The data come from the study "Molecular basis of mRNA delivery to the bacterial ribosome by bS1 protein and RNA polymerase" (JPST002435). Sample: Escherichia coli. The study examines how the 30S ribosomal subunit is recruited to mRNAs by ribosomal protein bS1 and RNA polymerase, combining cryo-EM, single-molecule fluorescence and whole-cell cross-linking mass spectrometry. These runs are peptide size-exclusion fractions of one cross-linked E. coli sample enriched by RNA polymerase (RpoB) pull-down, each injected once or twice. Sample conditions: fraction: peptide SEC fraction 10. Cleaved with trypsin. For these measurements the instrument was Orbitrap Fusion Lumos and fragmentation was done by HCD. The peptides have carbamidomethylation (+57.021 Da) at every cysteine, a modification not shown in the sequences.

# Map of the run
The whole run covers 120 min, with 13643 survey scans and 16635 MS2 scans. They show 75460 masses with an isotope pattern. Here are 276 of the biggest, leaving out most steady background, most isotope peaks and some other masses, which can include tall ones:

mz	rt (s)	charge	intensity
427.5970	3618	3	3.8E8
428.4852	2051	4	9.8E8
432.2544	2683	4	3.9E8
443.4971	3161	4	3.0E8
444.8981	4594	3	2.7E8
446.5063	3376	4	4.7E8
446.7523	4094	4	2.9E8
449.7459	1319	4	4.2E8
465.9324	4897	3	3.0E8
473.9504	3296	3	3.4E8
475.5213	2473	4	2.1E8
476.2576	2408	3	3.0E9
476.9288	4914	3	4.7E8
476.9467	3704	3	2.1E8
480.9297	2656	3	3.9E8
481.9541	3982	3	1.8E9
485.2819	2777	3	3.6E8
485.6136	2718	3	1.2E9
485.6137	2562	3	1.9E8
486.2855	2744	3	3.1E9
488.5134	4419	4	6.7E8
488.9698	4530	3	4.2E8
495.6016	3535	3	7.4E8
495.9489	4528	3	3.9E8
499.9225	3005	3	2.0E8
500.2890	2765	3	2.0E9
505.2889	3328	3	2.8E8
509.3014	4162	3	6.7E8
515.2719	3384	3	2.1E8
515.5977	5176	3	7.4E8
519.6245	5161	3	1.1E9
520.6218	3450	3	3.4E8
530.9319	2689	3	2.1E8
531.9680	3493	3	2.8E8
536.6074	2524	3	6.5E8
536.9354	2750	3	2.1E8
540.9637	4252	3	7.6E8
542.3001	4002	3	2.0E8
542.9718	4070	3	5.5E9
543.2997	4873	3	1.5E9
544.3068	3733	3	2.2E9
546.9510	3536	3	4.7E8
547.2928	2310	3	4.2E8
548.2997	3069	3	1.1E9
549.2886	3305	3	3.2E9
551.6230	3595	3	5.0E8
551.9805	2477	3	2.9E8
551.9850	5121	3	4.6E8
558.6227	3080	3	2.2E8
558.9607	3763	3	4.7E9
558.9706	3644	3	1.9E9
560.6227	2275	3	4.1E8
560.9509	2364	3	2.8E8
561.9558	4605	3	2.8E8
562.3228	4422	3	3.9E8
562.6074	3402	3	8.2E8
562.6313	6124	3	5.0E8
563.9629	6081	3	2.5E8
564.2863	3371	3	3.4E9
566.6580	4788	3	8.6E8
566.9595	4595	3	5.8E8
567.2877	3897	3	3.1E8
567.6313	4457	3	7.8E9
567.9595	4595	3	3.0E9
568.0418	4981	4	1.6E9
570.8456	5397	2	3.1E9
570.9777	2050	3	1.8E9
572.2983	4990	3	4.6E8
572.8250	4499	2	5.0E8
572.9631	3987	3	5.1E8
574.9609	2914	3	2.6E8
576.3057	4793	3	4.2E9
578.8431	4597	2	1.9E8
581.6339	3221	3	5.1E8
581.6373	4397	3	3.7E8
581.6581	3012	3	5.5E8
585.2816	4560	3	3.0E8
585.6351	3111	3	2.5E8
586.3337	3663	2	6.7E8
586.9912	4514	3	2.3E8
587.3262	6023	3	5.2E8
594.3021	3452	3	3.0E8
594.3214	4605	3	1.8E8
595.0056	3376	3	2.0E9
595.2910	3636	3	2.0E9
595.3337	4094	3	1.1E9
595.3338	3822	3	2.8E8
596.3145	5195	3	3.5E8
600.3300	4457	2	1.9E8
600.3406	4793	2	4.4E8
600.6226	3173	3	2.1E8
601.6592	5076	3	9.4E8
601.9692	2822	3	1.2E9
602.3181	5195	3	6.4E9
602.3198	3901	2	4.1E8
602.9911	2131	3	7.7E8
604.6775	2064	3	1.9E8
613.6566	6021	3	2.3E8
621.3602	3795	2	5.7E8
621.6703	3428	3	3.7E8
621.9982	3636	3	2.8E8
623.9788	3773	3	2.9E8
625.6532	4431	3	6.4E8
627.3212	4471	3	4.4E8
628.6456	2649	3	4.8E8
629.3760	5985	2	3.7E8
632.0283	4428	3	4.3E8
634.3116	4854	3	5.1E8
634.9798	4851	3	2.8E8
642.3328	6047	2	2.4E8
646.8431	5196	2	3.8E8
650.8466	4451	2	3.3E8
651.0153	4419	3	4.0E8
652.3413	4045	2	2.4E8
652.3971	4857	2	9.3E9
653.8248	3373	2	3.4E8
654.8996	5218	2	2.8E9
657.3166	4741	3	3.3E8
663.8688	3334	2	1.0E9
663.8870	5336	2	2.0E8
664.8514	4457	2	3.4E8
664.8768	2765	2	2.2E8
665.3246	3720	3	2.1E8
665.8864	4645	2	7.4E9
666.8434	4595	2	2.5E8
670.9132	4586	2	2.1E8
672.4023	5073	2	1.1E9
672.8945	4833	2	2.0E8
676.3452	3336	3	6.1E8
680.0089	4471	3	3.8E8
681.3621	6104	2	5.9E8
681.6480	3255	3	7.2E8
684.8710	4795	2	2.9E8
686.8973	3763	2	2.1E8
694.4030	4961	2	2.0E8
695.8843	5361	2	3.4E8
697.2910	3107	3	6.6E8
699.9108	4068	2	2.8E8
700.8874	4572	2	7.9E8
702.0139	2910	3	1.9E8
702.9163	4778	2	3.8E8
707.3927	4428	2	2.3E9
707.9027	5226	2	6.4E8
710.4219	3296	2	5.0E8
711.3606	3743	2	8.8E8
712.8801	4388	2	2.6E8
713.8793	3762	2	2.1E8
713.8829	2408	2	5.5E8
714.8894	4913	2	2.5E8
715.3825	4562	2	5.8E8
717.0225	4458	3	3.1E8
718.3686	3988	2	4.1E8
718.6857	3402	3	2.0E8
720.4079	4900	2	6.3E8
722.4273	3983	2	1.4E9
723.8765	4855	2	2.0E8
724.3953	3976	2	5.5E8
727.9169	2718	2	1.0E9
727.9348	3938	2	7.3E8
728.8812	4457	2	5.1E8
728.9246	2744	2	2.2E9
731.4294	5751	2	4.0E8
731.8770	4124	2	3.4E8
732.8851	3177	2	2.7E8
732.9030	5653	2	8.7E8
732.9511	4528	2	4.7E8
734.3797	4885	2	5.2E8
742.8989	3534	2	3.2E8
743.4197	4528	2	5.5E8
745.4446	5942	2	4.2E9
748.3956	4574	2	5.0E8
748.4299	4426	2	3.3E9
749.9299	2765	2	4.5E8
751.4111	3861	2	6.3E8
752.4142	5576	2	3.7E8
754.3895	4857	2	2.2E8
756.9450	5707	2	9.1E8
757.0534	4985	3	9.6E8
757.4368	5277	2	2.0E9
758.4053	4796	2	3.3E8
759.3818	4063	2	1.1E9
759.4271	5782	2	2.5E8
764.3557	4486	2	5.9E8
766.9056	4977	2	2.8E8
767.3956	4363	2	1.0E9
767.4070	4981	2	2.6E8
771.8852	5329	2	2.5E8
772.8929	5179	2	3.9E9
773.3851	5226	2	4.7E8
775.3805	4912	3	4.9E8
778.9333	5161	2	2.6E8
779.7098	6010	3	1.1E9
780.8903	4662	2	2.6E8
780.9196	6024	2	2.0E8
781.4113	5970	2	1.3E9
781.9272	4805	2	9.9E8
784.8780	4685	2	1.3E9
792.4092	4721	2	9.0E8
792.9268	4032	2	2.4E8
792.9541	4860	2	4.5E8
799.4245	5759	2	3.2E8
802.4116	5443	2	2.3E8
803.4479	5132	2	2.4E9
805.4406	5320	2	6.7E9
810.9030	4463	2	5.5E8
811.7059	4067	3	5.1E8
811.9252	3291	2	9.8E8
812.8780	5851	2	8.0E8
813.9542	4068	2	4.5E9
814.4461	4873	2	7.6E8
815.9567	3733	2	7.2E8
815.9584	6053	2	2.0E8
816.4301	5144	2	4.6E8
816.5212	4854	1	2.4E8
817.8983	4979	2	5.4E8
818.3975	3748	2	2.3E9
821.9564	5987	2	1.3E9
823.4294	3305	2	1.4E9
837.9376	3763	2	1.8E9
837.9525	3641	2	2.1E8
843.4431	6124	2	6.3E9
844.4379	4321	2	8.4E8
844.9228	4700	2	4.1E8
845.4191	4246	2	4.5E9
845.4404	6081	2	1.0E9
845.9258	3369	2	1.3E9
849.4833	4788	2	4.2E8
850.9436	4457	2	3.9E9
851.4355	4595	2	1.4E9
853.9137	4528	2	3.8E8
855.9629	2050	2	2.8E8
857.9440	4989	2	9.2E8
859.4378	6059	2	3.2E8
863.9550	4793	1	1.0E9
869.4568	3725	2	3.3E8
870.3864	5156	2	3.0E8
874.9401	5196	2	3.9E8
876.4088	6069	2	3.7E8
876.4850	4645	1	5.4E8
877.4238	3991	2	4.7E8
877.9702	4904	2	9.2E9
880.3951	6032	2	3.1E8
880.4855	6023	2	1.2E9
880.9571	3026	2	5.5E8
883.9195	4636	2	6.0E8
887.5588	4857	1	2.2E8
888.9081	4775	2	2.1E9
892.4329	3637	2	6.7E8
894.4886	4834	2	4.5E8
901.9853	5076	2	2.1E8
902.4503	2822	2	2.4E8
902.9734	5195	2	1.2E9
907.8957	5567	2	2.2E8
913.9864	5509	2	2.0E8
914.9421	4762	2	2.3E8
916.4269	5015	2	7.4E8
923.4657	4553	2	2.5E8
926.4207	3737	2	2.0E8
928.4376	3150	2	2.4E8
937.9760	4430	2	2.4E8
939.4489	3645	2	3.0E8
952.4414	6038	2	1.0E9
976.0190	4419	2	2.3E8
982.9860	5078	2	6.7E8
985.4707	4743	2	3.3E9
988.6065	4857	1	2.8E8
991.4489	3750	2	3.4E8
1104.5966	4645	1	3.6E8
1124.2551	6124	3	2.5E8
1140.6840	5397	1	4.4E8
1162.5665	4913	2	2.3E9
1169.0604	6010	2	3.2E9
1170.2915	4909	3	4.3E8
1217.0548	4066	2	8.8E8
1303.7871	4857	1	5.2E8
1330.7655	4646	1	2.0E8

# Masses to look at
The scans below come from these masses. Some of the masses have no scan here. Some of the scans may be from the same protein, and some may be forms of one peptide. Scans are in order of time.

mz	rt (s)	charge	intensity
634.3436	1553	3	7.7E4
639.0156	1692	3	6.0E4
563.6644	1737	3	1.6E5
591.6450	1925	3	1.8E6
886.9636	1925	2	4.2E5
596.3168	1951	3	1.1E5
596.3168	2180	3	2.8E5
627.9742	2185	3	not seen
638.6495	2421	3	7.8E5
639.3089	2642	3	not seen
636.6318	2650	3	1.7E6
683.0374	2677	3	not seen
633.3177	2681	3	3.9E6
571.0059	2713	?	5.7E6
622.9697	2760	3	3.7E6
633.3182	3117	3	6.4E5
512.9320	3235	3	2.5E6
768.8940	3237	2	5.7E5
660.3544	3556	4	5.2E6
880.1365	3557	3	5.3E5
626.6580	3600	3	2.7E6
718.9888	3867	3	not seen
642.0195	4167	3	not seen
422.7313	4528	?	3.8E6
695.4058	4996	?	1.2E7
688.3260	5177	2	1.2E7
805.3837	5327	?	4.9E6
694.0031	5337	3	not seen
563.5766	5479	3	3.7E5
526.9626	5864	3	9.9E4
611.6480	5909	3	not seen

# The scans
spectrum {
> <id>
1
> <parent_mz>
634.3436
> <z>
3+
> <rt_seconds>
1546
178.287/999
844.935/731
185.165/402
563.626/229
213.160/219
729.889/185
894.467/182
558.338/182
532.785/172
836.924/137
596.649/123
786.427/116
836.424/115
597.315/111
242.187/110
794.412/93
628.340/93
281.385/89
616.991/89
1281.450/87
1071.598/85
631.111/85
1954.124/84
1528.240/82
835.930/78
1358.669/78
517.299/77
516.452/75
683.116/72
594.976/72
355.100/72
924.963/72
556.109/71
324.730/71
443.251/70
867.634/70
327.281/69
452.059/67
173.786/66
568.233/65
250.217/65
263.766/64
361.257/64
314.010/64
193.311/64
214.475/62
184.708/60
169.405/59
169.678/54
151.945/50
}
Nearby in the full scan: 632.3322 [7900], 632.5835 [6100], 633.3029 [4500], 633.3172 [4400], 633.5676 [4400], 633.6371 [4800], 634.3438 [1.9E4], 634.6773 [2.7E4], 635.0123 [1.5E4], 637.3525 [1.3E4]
First choice: IVTEGDKSSVVNNPTGRK (90%)
Source protein: Stationary-phase-induced ribosome-associated protein (sra, P68193)
Annotated peaks:
558.338 y5
786.427 y7
1071.598 y10
729.889 y14++
794.412 y15++
844.935 y16++
563.626 y16+++
894.467 y17++
596.649 y17+++
213.160 b2
443.251 b4
835.930 y16-H2O++
836.424 y16-NH3++
185.165 a2
628.340 precursor-H2O+++
836.924 y16-NH3++ iso1

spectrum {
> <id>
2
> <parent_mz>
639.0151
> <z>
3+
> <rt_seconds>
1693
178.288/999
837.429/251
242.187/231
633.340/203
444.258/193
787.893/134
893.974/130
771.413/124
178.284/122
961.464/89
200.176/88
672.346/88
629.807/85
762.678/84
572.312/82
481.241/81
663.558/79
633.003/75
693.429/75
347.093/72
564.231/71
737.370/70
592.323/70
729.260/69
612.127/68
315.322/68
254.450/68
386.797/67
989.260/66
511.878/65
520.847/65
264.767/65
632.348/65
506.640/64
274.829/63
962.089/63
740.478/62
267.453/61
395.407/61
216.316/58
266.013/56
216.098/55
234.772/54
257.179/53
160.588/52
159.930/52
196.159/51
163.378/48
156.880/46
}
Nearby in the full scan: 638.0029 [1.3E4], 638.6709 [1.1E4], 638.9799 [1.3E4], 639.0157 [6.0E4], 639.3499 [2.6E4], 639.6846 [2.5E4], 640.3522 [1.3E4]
First choice: KIVTEGDKSSVVNNPTGR(me) (35%) or other (65%)
Source protein: Stationary-phase-induced ribosome-associated protein (sra, P68193), if the peptide is right
Annotated peaks:
444.258 y4
672.346 y6
771.413 y7
737.370 y14++
787.893 y15++
837.429 y16++
893.974 y17++
242.187 b2
633.340 precursor-NH3+++

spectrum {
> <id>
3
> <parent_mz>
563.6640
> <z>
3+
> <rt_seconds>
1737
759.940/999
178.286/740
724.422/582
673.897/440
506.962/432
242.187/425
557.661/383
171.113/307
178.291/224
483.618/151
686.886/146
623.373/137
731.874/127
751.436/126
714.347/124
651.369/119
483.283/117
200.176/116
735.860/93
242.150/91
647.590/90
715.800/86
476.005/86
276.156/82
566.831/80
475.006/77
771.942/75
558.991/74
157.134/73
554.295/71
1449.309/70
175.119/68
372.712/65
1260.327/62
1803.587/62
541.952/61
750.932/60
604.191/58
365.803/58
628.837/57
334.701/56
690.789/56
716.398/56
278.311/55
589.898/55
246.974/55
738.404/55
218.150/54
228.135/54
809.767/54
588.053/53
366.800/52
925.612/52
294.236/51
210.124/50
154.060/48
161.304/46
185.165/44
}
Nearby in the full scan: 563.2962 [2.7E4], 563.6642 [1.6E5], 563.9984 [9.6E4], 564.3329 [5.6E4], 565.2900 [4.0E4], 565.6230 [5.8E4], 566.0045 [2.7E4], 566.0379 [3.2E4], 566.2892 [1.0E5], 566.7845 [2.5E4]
First choice: not identified

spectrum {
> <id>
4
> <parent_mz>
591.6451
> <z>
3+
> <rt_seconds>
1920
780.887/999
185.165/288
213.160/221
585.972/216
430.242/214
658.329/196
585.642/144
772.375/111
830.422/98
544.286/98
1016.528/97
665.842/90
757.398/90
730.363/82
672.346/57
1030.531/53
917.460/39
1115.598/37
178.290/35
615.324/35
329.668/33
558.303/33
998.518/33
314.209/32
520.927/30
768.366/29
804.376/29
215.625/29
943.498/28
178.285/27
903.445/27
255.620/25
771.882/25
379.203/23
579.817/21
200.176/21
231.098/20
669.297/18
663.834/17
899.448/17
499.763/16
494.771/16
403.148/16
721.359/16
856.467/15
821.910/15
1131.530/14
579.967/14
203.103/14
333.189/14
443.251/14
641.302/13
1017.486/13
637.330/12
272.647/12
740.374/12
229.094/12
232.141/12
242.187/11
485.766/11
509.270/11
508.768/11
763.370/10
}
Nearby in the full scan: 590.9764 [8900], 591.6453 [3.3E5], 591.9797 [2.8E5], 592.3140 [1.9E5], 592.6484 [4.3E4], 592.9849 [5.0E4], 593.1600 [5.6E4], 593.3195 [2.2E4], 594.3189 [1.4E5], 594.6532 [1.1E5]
Compared with scan 1, this peptide measures about 128.10 Da lighter. Recurring here: scan 1's b2 and b4. Shifted by that mass, divided by the ion's charge: that scan's y5 to 430.242 (y4 here), y7 to 658.329 (y6 here), y10 to 943.498 (y9 here), y14++ to 665.842 (y13++ here), y15++ to 730.363 (y14++ here).
First choice: IVTEGDKSSVVNNPTGR (99%)
Source protein: Stationary-phase-induced ribosome-associated protein (sra, P68193)
Annotated peaks:
232.141 y2
333.189 y3
430.242 y4
215.625 y4++
544.286 y5
272.647 y5++
658.329 y6
329.668 y6++
757.398 y7
379.203 y7++
856.467 y8
943.498 y9
1030.531 y10
579.817 y11++
637.330 y12++
665.842 y13++
730.363 y14++
780.887 y15++
520.927 y15+++
213.160 b2
314.209 b3
443.251 b4
830.422 b8
917.460 b9
1016.528 b10
508.768 b10++
1115.598 b11
558.303 b11++
615.324 b12++
672.346 b13++
641.302 y6-NH3
740.374 y7-NH3
721.359 y14-H2O++
771.882 y15-H2O++
772.375 y15-NH3++
821.910 y16-NH3++
899.448 b9-H2O
998.518 b10-H2O
499.763 b10-H2O++
663.834 b13-NH3++
185.165 a2
585.642 precursor-H2O+++
585.972 precursor-NH3+++
203.103 TE-CO internal
229.094 NN internal
231.098 TE internal
403.148 TEGD internal
509.270 b10++ iso1

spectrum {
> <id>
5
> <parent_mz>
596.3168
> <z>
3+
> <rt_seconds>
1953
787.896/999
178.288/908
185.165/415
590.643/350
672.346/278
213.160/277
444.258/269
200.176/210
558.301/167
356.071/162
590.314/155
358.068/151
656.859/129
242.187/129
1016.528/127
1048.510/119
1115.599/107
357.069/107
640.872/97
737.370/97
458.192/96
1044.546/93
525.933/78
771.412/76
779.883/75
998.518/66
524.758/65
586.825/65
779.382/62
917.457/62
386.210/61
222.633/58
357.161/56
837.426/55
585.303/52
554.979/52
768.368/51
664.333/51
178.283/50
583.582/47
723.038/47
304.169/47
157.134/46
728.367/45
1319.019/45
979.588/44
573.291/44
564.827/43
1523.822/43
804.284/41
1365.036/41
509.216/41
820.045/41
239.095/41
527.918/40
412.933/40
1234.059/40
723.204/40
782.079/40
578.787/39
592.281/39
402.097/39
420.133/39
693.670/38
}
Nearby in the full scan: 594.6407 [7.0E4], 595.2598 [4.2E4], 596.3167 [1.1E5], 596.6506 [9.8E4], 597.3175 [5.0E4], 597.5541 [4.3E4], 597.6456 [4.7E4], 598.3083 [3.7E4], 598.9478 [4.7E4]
Relative to scan 4, the neutral mass is about 14.02 Da heavier. The peaks in common include that scan's b2, b9, b10 and b11. Moved by the same mass, divided by the ion's charge: that scan's y4 to 444.258, y4++ to 222.633, y5 to 558.301, y6 to 672.346, y7 to 771.412.
First choice: IVTEGDKSSVVNNPTGR(me) (85%) or other (15%)
Source protein: Stationary-phase-induced ribosome-associated protein (sra, P68193)
Annotated peaks:
444.258 y4
222.633 y4++
558.301 y5
672.346 y6
771.412 y7
386.210 y7++
1044.546 y10
586.825 y11++
737.370 y14++
787.896 y15++
837.426 y16++
213.160 b2
917.457 b9
1016.528 b10
1115.599 b11
664.333 y13-NH3++
728.367 y14-H2O++
779.382 y15-NH3++
998.518 b10-H2O
185.165 a2
590.314 precursor-H2O+++
590.643 precursor-NH3+++
779.883 y15-NH3++ iso1

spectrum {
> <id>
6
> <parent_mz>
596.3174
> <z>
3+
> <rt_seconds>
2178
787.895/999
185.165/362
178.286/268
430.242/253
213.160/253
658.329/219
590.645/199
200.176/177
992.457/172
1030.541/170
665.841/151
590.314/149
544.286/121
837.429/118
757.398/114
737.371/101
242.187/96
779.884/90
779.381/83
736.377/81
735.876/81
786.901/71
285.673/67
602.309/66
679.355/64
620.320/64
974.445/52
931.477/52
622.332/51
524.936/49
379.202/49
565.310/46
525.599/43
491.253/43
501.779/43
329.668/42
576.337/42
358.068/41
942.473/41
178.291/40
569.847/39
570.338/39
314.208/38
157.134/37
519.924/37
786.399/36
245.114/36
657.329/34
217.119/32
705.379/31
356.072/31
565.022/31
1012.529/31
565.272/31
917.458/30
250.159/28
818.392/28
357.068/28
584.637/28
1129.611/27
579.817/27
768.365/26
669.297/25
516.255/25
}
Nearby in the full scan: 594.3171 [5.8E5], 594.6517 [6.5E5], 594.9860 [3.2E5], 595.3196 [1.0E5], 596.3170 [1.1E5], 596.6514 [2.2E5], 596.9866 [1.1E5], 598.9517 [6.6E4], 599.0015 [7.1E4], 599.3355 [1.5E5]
Same precursor as scan 5, but 4 min later. A modification may sit on another residue here, which would move the fragments between the two sites. The peaks in common include that scan's b2, y14++, y15++ and y16++.
First choice: IVTE(me)GDKSSVVNNPTGR (90%)
Source protein: Stationary-phase-induced ribosome-associated protein (sra, P68193)
Annotated peaks:
430.242 y4
544.286 y5
658.329 y6
329.668 y6++
579.817 y11++
665.841 y13++
737.371 y14++
787.895 y15++
525.599 y15+++
837.429 y16++
213.160 b2
314.208 b3
931.477 b9
1030.541 b10
1129.611 b11
565.310 b11++
622.332 b12++
679.355 b13++
657.329 y13-NH3++
779.381 y15-NH3++
1012.529 b10-H2O
185.165 a2
590.314 precursor-H2O+++
590.645 precursor-NH3+++
217.119 TE(me)-CO internal
245.114 TE(me) internal
779.884 y15-NH3++ iso1

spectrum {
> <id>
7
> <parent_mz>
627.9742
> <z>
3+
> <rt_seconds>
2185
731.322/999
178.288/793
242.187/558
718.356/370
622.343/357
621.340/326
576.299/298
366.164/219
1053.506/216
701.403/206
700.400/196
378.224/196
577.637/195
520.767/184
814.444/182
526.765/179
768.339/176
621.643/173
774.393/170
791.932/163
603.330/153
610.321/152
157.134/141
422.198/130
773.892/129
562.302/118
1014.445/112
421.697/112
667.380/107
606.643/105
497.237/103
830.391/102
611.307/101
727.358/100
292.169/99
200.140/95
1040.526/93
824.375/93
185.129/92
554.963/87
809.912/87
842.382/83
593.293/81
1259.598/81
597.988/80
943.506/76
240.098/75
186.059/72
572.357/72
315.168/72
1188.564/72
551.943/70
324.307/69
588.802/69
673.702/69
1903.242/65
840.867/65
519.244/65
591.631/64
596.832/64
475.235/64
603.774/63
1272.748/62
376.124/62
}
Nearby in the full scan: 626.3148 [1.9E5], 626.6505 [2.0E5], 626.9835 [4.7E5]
First choice: QM(ox)QVGGKD(-h2o)PLVPEENDK (35%) or other (65%)
Source protein: DNA-directed RNA polymerase subunit omega (rpoZ, P0A802), if the peptide is right
Annotated peaks:
731.322 y6
366.164 y6++
830.391 y7
1040.526 y9
520.767 y9++
842.382 b8
421.697 b8++
526.765 b10++
576.299 b11++
727.358 b7-H2O
824.375 b8-H2O
606.643 precursor-CH4SO+++

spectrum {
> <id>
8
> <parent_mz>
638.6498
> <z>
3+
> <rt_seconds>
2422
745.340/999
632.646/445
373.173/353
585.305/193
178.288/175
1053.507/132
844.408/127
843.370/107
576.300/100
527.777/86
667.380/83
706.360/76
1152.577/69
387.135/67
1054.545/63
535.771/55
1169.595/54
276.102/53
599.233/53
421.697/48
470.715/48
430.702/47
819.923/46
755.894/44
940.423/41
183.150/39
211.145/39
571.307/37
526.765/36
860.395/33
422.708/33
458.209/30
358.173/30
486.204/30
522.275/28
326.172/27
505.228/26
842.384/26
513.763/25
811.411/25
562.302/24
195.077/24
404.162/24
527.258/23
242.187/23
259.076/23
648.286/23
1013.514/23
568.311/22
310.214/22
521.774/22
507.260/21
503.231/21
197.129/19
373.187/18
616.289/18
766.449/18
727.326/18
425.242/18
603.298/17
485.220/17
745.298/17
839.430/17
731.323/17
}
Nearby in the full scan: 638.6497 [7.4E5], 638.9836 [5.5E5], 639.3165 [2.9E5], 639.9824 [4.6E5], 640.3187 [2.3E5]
First choice: QM(ox)QVGGKDPLVPE(me)ENDK (80%) or QM(ox)QVGGKDPLVPEE(me)NDK (5%)
Source protein: DNA-directed RNA polymerase subunit omega (rpoZ, P0A802)
Annotated peaks, taking the likeliest candidate:
505.228 y4
648.286 y5
745.340 y6
373.173 y6++
844.408 y7
422.708 y7++
1054.545 y9
527.777 y9++
706.360 y13++
755.894 y14++
819.923 y15++
276.102 b2
404.162 b3
503.231 b4
373.187 b7++
860.395 b8
430.702 b8++
535.771 b10++
1169.595 b11
585.305 b11++
358.173 y3-H2O
727.326 y6-H2O
811.411 y15-NH3++
259.076 b2-NH3
387.135 b3-NH3
485.220 b4-H2O
486.204 b4-NH3
842.384 b8-H2O
843.370 b8-NH3
421.697 b8-H2O++
940.423 b9-NH3
470.715 b9-NH3++
1053.507 b10-NH3
526.765 b10-H2O++
527.258 b10-NH3++
1152.577 b11-NH3
576.300 b11-H2O++
632.646 precursor-H2O+++
183.150 PL-CO internal
197.129 VP internal
211.145 PL internal
310.214 PLV internal
326.172 DPL internal
425.242 DPLV internal
599.233 PE(me)END internal

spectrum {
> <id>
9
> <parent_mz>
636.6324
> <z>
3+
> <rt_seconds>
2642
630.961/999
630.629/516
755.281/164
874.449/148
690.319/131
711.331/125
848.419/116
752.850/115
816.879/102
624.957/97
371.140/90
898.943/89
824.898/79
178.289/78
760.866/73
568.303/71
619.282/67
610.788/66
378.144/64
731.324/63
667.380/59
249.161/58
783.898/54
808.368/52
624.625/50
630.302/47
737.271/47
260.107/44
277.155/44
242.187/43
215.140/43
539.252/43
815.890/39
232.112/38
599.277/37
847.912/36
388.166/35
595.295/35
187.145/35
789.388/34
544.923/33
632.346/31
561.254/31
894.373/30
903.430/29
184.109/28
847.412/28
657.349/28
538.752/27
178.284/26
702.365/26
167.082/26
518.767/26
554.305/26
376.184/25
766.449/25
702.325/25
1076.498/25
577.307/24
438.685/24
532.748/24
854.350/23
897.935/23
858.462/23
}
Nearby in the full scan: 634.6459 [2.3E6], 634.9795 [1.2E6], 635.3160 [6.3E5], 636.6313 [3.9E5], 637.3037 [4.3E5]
First choice: QMQVGGKDPLVPEENDK, carrying an aluminium ion in place of three protons (+23.958 Da) at an undetermined site (90%)
Source protein: DNA-directed RNA polymerase subunit omega (rpoZ, P0A802)
Annotated peaks:
376.184 y3
755.281 y6
378.144 y6++
854.350 y7
532.748 y9++
711.331 y13++
760.866 y14++
824.898 y15++
260.107 b2
388.166 b3
577.307 b11++
737.271 y6-H2O
815.890 y15-H2O++
371.140 b3-NH3
518.767 b10-H2O++
568.303 b11-H2O++
232.112 a2
630.629 precursor-H2O+++
630.961 precursor-NH3+++

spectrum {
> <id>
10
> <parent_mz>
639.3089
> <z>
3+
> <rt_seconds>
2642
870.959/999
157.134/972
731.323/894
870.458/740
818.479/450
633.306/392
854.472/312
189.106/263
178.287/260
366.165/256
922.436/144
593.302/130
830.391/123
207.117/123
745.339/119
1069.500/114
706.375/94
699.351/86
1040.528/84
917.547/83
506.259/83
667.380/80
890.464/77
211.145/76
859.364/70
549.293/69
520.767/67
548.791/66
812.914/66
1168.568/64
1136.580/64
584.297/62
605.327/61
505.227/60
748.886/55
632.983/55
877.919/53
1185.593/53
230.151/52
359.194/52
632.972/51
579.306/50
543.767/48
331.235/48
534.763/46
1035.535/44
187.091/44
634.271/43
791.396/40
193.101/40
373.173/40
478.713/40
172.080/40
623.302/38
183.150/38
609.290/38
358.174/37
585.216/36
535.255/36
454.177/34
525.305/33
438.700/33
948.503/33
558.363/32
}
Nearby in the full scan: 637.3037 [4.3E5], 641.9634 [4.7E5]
First choice: QM(diox)QVGGKDPLVPEENDK (85%) or other (15%)
Source protein: DNA-directed RNA polymerase subunit omega (rpoZ, P0A802)
Annotated peaks:
505.227 y4
634.271 y5
731.323 y6
366.165 y6++
830.391 y7
1040.528 y9
520.767 y9++
699.351 y13++
748.886 y14++
812.914 y15++
438.700 b8++
543.767 b10++
1185.593 b11
593.302 b11++
358.174 y3-H2O
859.364 b8-NH3
478.713 b9-NH3++
1069.500 b10-NH3
534.763 b10-H2O++
535.255 b10-NH3++
1168.568 b11-NH3
584.297 b11-H2O++
633.306 precursor-H2O+++
585.216 PEEND internal

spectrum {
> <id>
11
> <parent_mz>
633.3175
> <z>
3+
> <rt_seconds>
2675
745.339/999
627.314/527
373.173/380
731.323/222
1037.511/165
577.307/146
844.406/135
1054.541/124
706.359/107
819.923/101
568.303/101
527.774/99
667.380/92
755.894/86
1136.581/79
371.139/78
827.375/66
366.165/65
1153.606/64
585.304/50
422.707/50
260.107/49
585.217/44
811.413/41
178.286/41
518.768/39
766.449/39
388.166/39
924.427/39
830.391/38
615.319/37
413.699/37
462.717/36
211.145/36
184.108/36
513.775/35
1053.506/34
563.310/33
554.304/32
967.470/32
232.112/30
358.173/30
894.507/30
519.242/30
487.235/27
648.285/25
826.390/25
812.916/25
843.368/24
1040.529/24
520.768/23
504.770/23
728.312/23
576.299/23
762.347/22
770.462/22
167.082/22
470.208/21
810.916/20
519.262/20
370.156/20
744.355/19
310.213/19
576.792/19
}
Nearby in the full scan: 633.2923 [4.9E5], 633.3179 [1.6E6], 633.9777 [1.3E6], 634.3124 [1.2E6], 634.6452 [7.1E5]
First choice: unassigned

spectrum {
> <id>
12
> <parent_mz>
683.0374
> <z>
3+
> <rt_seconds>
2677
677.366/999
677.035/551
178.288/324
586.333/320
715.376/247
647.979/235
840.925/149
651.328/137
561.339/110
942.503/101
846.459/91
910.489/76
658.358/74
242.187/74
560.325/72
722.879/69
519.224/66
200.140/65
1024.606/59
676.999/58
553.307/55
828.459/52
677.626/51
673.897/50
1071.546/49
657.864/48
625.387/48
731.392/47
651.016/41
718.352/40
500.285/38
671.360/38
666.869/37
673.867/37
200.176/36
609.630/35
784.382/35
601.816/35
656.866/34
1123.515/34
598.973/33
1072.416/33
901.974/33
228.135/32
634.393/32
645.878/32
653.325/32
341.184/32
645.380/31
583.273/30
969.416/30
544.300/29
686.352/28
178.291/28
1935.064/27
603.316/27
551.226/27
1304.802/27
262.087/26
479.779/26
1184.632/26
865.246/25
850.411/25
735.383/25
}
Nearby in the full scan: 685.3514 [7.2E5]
First choice: QVQHELKLENIEPVQSR (99%)
Source protein: Ribosomal RNA small subunit methyltransferase G (rsmG, P0A6U7)
Annotated peaks:
586.333 y5
715.376 y6
828.459 y7
942.503 y8
1071.546 y9
1184.632 y10
656.866 y11++
846.459 y14++
910.489 y15++
228.135 b2
735.383 b6
553.307 b9++
666.869 b11++
731.392 b12++
901.974 y15-NH3++
718.352 b6-NH3
479.779 b8-H2O++
544.300 b9-H2O++
601.816 b10-NH3++
657.864 b11-H2O++
658.358 b11-NH3++
722.879 b12-NH3++
200.140 a2
677.035 precursor-H2O+++
677.366 precursor-NH3+++
242.187 LK internal

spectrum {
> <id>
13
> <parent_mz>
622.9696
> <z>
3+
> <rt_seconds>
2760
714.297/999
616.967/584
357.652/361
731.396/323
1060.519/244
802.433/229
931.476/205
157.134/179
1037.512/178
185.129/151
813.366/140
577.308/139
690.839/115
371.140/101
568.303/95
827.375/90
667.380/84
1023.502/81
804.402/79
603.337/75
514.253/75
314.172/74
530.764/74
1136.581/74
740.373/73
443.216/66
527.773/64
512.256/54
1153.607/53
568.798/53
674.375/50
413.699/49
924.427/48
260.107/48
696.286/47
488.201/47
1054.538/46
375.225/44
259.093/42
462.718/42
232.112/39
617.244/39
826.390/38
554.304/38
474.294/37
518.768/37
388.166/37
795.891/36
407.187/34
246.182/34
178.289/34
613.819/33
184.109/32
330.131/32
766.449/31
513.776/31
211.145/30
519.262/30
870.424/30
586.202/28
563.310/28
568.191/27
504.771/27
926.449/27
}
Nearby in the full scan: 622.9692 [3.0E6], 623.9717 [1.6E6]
Relative to scan 10, the neutral mass is about 49.02 Da lighter. Moved by the same mass, divided by the ion's charge: scan 10's b10++ to 519.262, b11 to 1136.581, b11++ to 568.798.
First choice: (pyro)-QMQVGGKDPLVPEENDK (90%)
Source protein: DNA-directed RNA polymerase subunit omega (rpoZ, P0A802)
Annotated peaks:
371.140 b3
827.375 b8
924.427 b9
462.718 b9++
1037.512 b10
519.262 b10++
1136.581 b11
568.798 b11++
488.201 y4-NH3
617.244 y5-NH3
714.297 y6-NH3
357.652 y6-NH3++
813.366 y7-NH3
407.187 y7-NH3++
926.449 y8-NH3
1023.502 y9-NH3
512.256 y9-NH3++
690.839 y13-NH3++
740.373 y14-NH3++
804.402 y15-NH3++
616.967 precursor-H2O+++
211.145 PL internal
232.112 MQ-CO internal
259.093 EE internal
260.107 MQ internal

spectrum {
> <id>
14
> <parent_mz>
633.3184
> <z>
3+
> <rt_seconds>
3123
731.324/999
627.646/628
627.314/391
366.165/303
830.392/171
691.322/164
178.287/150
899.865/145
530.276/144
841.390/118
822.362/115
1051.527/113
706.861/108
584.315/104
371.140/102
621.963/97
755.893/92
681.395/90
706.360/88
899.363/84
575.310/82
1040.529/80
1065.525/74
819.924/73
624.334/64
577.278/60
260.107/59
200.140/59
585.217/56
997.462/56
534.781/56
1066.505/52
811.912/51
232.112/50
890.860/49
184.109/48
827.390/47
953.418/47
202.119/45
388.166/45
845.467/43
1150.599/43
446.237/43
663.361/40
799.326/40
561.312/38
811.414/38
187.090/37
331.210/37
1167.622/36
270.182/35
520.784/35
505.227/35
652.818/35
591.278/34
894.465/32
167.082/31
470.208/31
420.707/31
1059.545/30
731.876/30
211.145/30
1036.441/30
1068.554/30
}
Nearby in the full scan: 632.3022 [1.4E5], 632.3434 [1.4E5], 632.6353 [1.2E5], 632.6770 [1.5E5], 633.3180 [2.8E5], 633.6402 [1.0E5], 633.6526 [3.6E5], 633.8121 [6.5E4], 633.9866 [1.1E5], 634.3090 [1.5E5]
First choice: unknown

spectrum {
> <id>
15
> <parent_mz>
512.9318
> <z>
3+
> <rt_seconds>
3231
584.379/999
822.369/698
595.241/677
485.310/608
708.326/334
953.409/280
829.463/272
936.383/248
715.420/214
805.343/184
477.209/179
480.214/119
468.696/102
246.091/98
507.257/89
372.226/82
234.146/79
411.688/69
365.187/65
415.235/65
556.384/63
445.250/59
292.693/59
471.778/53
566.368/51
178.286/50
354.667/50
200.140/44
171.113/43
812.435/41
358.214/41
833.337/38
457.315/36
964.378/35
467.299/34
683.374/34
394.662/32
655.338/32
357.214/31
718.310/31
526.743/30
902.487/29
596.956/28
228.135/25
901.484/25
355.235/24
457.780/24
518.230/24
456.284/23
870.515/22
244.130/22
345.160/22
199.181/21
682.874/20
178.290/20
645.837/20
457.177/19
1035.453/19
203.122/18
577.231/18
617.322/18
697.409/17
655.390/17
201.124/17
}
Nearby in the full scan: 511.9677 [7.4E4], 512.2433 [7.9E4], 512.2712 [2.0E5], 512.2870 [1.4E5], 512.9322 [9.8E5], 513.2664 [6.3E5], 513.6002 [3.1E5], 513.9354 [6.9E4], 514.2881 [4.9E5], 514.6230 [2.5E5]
First choice: KTAALVMNIDDMSK (99%)
Source protein: UDP-3-O-(3-hydroxymyristoyl)glucosamine N-acyltransferase (lpxD, P65323)
Annotated peaks:
234.146 y2
365.187 y3
480.214 y4
595.241 y5
708.326 y6
354.667 y6++
822.369 y7
411.688 y7++
953.409 y8
477.209 y8++
526.743 y9++
372.226 b4
485.310 b5
584.379 b6
292.693 b6++
715.420 b7
358.214 b7++
829.463 b8
415.235 b8++
471.778 b9++
577.231 y5-H2O
805.343 y7-NH3
936.383 y8-NH3
468.696 y8-NH3++
1035.453 y9-NH3
518.230 y9-NH3++
467.299 b5-H2O
566.368 b6-H2O
697.409 b7-H2O
812.435 b8-NH3
457.315 a5
556.384 a6
507.257 precursor-NH3+++
200.140 NI-CO internal
228.135 NI internal
244.130 TAA internal
246.091 MN internal
345.160 VMN internal
355.235 AALV internal
357.214 TAAL internal

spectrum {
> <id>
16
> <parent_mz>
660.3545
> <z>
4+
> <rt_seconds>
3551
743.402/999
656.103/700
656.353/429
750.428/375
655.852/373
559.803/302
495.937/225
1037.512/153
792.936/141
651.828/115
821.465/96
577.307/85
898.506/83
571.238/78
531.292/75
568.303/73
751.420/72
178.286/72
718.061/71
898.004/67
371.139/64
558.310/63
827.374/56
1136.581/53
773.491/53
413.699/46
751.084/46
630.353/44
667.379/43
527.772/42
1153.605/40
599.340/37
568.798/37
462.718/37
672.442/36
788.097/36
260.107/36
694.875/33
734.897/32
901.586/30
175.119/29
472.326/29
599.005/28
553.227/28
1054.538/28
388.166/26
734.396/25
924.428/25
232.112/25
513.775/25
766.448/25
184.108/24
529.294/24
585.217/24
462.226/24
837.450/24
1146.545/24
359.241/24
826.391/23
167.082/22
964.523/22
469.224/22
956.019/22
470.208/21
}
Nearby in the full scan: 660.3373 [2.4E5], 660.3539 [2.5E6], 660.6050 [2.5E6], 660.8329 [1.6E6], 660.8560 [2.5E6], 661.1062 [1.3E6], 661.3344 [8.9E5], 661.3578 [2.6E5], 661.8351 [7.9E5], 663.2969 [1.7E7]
Compared with scan 9, the neutral mass is about 730.51 Da heavier. The peaks in common include scan 9's b2, b3 and b11++. Shifted by that mass, divided by the ion's charge: scan 9's y6++ to 743.402 (y13++ here), y9++ to 898.004 (y16++ here).
First choice: QMQVGGKDPLVPEENDKTTVIALR (99%)
Source protein: DNA-directed RNA polymerase subunit omega (rpoZ, P0A802)
Annotated peaks:
175.119 y1
359.241 y3
472.326 y4
672.442 y6
773.491 y7
901.586 y8
630.353 y11++
694.875 y12++
743.402 y13++
495.937 y13+++
792.936 y14++
898.004 y16++
599.005 y16+++
718.061 y20+++
751.084 y21+++
837.450 y23+++
260.107 b2
388.166 b3
1054.538 b10
527.772 b10++
1153.605 b11
577.307 b11++
734.396 y13-H2O++
371.139 b3-NH3
469.224 b4-H2O
470.208 b4-NH3
826.391 b8-H2O
827.374 b8-NH3
413.699 b8-H2O++
924.428 b9-NH3
462.226 b9-H2O++
462.718 b9-NH3++
1037.512 b10-NH3
1136.581 b11-NH3
568.303 b11-H2O++
568.798 b11-NH3++
232.112 a2
655.852 precursor-H2O++++
656.103 precursor-NH3++++
585.217 PEEND internal
599.340 y16+++ iso1
656.353 precursor-NH3++++ iso1
734.897 y13-H2O++ iso1
751.420 y21+++ iso1
898.506 y16++ iso1

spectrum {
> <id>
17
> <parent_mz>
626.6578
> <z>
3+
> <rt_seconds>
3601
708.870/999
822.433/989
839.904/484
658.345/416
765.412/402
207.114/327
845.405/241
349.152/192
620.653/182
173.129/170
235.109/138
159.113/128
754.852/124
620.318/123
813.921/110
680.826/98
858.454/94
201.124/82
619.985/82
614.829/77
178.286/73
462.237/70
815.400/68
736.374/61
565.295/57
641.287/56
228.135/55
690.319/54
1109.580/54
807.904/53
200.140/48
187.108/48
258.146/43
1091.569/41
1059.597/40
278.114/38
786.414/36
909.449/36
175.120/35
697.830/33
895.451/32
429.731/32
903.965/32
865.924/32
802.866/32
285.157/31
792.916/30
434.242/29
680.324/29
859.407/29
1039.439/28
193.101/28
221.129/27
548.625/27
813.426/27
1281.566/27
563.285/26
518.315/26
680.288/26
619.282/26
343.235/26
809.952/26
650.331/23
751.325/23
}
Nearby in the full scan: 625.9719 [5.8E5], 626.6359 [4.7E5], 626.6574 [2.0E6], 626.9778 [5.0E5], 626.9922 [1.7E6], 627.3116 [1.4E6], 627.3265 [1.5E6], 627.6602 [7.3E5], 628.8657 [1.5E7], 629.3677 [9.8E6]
First choice: AYNLTSVRDPNEMLVR (99%)
Source protein: Ribosomal RNA small subunit methyltransferase G (rsmG, P0A6U7)
Annotated peaks:
175.120 y1
518.315 y4
858.454 y7
429.731 y7++
565.295 y9++
614.829 y10++
658.345 y11++
708.870 y12++
765.412 y13++
822.433 y14++
548.625 y14+++
903.965 y15++
235.109 b2
349.152 b3
462.237 b4
563.285 b5
680.826 b12++
813.426 y14-H2O++
813.921 y14-NH3++
895.451 y15-NH3++
207.114 a2
434.242 a4
620.653 precursor-H2O+++
159.113 SV-CO internal
187.108 SV internal
200.140 NL-CO internal
228.135 NL internal
278.114 YN internal

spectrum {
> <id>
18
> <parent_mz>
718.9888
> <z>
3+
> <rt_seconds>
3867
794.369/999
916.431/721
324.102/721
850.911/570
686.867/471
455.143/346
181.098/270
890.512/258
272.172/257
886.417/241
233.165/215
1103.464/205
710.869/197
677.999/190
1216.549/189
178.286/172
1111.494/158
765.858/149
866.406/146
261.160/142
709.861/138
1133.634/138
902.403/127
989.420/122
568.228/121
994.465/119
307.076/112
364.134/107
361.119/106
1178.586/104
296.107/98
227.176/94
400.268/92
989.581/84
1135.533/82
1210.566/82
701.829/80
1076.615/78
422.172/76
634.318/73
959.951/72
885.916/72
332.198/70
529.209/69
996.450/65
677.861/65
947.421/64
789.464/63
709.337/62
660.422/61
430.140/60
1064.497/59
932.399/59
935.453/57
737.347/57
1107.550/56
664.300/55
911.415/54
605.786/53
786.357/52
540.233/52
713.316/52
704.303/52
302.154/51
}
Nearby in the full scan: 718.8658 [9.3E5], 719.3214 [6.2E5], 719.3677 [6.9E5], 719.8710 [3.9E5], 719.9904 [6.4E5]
First choice: YCMIGGASVINGHMEICDK (99%)
Source protein: UDP-3-O-(3-hydroxymyristoyl)glucosamine N-acyltransferase (lpxD, P65323)
Annotated peaks:
422.172 y3
664.300 y5
932.399 y7
989.420 y8
1103.464 y9
1216.549 y10
701.829 y12++
737.347 y13++
765.858 y14++
794.369 y15++
850.911 y16++
916.431 y17++
996.450 y18++
324.102 b2
455.143 b3
568.228 b4
947.421 b17++
296.107 a2
540.233 a4
713.316 precursor-NH3+++
302.154 MIG internal

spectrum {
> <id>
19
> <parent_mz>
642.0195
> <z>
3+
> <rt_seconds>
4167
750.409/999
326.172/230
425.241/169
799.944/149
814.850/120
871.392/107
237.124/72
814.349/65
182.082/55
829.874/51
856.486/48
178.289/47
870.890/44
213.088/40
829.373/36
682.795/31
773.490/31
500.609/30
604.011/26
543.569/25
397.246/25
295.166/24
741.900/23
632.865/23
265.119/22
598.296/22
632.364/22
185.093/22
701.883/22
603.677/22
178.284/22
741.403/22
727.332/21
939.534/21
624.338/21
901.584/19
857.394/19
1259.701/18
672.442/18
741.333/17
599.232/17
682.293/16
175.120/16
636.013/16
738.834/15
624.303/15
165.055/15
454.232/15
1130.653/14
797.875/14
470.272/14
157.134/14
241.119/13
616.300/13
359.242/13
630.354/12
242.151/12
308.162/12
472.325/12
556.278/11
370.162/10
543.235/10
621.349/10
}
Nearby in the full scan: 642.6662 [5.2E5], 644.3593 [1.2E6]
Relative to scan 16, this peptide measures about 714.35 Da lighter. Recurring here: that scan's y1, y3, y4, y6, y7, y8 and y11++.
First choice: DPLVPE(me)ENDKTTVIALR (90%)
Source protein: DNA-directed RNA polymerase subunit omega (rpoZ, P0A802)
Annotated peaks:
175.120 y1
359.242 y3
472.325 y4
672.442 y6
773.490 y7
901.584 y8
1130.653 y10
1259.701 y11
630.354 y11++
701.883 y12++
750.409 y13++
799.944 y14++
856.486 y15++
603.677 y16+++
213.088 b2
326.172 b3
425.241 b4
621.349 y11-H2O++
741.403 y13-H2O++
741.900 y13-NH3++
308.162 b3-H2O
185.093 a2
397.246 a4
636.013 precursor-H2O+++
241.119 PE(me) internal
370.162 PE(me)E internal
599.232 PE(me)END internal
727.332 PE(me)ENDK internal
604.011 y16+++ iso1

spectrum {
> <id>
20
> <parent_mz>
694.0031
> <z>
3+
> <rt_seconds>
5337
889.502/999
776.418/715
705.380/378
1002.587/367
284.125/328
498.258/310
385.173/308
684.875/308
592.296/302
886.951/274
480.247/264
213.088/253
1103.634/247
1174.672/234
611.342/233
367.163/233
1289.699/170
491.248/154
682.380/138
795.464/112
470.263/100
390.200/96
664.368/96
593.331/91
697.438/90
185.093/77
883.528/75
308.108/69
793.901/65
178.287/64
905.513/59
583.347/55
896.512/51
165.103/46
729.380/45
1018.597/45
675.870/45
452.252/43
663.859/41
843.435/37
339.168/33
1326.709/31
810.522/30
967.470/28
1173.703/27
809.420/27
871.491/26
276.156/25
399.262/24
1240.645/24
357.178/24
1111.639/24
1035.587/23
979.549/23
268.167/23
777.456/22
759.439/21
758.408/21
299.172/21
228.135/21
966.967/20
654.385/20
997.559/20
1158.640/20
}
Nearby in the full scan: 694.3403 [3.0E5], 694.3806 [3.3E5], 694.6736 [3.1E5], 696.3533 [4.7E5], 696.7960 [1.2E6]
First choice: FCSVEMGSFYLDIIKDR (90%)
Source protein: Isoleucine--tRNA ligase (ileS, Q8XA49)
Annotated peaks:
759.439 y6
1035.587 y8
1326.709 y11
663.859 y11++
729.380 y12++
793.901 y13++
843.435 y14++
886.951 y15++
966.967 y16++
308.108 b2
967.470 y16++ iso1

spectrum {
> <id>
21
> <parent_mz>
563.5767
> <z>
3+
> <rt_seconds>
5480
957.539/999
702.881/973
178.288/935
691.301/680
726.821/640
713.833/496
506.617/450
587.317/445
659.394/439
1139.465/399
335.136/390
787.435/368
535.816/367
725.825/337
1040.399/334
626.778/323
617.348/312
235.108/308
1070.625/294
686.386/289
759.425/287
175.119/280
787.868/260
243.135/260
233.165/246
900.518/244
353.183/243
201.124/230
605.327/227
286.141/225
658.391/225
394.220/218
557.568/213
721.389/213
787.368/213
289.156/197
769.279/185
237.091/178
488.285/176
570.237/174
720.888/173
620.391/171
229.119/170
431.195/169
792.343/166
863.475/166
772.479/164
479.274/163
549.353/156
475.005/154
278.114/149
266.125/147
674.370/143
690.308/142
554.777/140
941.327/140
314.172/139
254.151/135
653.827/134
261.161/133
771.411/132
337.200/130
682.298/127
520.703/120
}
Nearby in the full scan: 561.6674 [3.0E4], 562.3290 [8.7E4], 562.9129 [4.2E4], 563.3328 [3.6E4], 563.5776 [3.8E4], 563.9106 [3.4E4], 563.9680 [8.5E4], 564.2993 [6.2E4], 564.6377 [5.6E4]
First choice: LDQMEQDGVVLEAMS, carrying an aluminium ion in place of three protons (+23.958 Da) at an undetermined site (40%) or other (60%)
Source protein: Transcriptional repressor MprA (mprA, P0ACS1), if the peptide is right
Annotated peaks:
237.091 y2
229.119 b2
769.279 b6
941.327 b8
1040.399 b9
1139.465 b10
201.124 a2
557.568 precursor-H2O+++

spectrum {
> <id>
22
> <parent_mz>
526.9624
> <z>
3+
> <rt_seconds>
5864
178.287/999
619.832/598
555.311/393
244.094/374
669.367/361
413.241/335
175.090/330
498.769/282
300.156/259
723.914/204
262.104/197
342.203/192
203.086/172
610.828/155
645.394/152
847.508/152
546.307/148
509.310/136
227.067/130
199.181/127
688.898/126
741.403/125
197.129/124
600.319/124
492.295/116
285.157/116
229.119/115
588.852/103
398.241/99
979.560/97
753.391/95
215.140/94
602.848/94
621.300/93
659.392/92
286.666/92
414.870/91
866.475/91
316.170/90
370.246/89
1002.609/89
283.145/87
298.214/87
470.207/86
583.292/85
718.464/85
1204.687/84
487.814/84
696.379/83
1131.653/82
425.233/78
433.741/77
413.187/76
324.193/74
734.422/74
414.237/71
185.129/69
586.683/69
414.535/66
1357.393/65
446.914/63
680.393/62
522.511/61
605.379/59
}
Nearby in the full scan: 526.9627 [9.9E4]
First choice: AMLNGILLQHLLEN (99%)
Source protein: N-acetylglucosamine repressor (nagC, P0AF22)
Annotated peaks:
262.104 y2
753.391 y6
866.475 y7
433.741 y7++
979.560 y8
688.898 y12++
203.086 b2
316.170 b3
600.319 b6
546.307 b10++
1204.687 b11
602.848 b11++
659.392 b12++
723.914 b13++
244.094 y2-H2O
1131.653 y10-H2O
680.393 y12-NH3++
413.187 b4-NH3
470.207 b5-NH3
583.292 b6-NH3
696.379 b7-NH3
175.090 a2
285.157 LNG internal
398.241 LNGI internal
492.295 LLQH internal

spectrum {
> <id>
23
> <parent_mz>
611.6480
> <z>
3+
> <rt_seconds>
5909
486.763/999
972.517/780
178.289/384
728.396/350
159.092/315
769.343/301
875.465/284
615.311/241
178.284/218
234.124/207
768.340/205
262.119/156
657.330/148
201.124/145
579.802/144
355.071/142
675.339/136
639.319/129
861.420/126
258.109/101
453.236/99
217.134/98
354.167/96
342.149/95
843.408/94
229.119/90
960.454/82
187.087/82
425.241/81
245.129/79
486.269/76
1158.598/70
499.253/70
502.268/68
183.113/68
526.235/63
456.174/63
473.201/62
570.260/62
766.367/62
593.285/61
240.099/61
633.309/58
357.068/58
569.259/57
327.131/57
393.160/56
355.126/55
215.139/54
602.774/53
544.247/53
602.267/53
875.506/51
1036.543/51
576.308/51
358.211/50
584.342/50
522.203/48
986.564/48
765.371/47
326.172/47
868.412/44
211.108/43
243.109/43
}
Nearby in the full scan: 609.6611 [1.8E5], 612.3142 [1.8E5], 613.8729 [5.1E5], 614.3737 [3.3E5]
First choice: EVMTTLWPFLEQNPK (99%)
Source protein: NADP-specific glutamate dehydrogenase (gdhA, P00370)
Annotated peaks:
358.211 y3
486.269 y4
615.311 y5
728.396 y6
875.465 y7
972.517 y8
486.763 y8++
1158.598 y9
579.802 y9++
229.119 b2
675.339 b6
861.420 b7
211.108 b2-H2O
342.149 b3-H2O
544.247 b5-H2O
657.330 b6-H2O
843.408 b7-H2O
201.124 a2
215.139 TL internal
217.134 PF-CO internal
240.099 EQ-H2O internal
243.109 QN internal
245.129 PF internal
258.109 EQ internal
502.268 TTLW internal
159.092 Imm-W

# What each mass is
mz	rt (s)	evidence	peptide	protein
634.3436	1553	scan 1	IVTEGDKSSVVNNPTGRK	sra
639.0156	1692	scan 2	KIVTEGDKSSVVNNPTGR(me) (only a guess)	sra, if the peptide is right
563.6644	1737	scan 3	unassigned	-
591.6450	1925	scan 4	IVTEGDKSSVVNNPTGR	sra
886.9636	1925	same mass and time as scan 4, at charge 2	IVTEGDKSSVVNNPTGR	sra
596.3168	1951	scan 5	IVTEGDKSSVVNNPTGR(me)	sra
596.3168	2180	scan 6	IVTE(me)GDKSSVVNNPTGR	sra
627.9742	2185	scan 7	QM(ox)QVGGKD(-h2o)PLVPEENDK (only a guess)	rpoZ, if the peptide is right
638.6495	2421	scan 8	QM(ox)QVGGKDPLVPE(me)ENDK (site uncertain)	rpoZ
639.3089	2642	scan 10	QM(diox)QVGGKDPLVPEENDK	rpoZ
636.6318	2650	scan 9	QMQVGGKDPLVPEENDK plus an aluminium ion in place of three protons (+23.958 Da), site not determined	rpoZ
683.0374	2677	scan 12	QVQHELKLENIEPVQSR	rsmG
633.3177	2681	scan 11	unassigned	-
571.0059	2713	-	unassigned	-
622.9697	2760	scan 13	(pyro)-QMQVGGKDPLVPEENDK	rpoZ
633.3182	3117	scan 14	unassigned	-
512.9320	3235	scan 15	KTAALVMNIDDMSK	lpxD
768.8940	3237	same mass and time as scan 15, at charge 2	KTAALVMNIDDMSK	lpxD
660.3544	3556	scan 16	QMQVGGKDPLVPEENDKTTVIALR	rpoZ
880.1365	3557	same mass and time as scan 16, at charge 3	QMQVGGKDPLVPEENDKTTVIALR	rpoZ
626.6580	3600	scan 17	AYNLTSVRDPNEMLVR	rsmG
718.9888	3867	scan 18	YCMIGGASVINGHMEICDK	lpxD
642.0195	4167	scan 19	DPLVPE(me)ENDKTTVIALR	rpoZ
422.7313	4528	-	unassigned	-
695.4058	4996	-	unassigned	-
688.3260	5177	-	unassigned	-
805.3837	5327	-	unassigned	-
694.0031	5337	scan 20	FCSVEMGSFYLDIIKDR	ileS
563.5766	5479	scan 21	LDQMEQDGVVLEAMS with an aluminium ion in place of three protons (+23.958 Da) (unlocalised) (only a guess)	mprA, if the peptide is right
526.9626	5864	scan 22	AMLNGILLQHLLEN	nagC
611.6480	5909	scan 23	EVMTTLWPFLEQNPK	gdhA

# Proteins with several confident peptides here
- Scans 1, 4, 5 and 6: 2 peptides of Stationary-phase-induced ribosome-associated protein (sra, P68193). These scans cover residues 23-40 of its 45 residues. Scan 2 may belong here too.
- Scans 8, 9, 10, 13, 16 and 19: 3 peptides of DNA-directed RNA polymerase subunit omega (rpoZ, P0A802). These scans cover residues 29-52 of its 91 residues. Scan 7 may belong here too.
- Scans 12 and 17: 2 peptides of Ribosomal RNA small subunit methyltransferase G (rsmG, P0A6U7). These scans cover residues 37-52 and 107-123 of its 207 residues.
- Scans 15 and 18: 2 peptides of UDP-3-O-(3-hydroxymyristoyl)glucosamine N-acyltransferase (lpxD, P65323). These scans cover residues 264-282 and 315-328 of its 341 residues.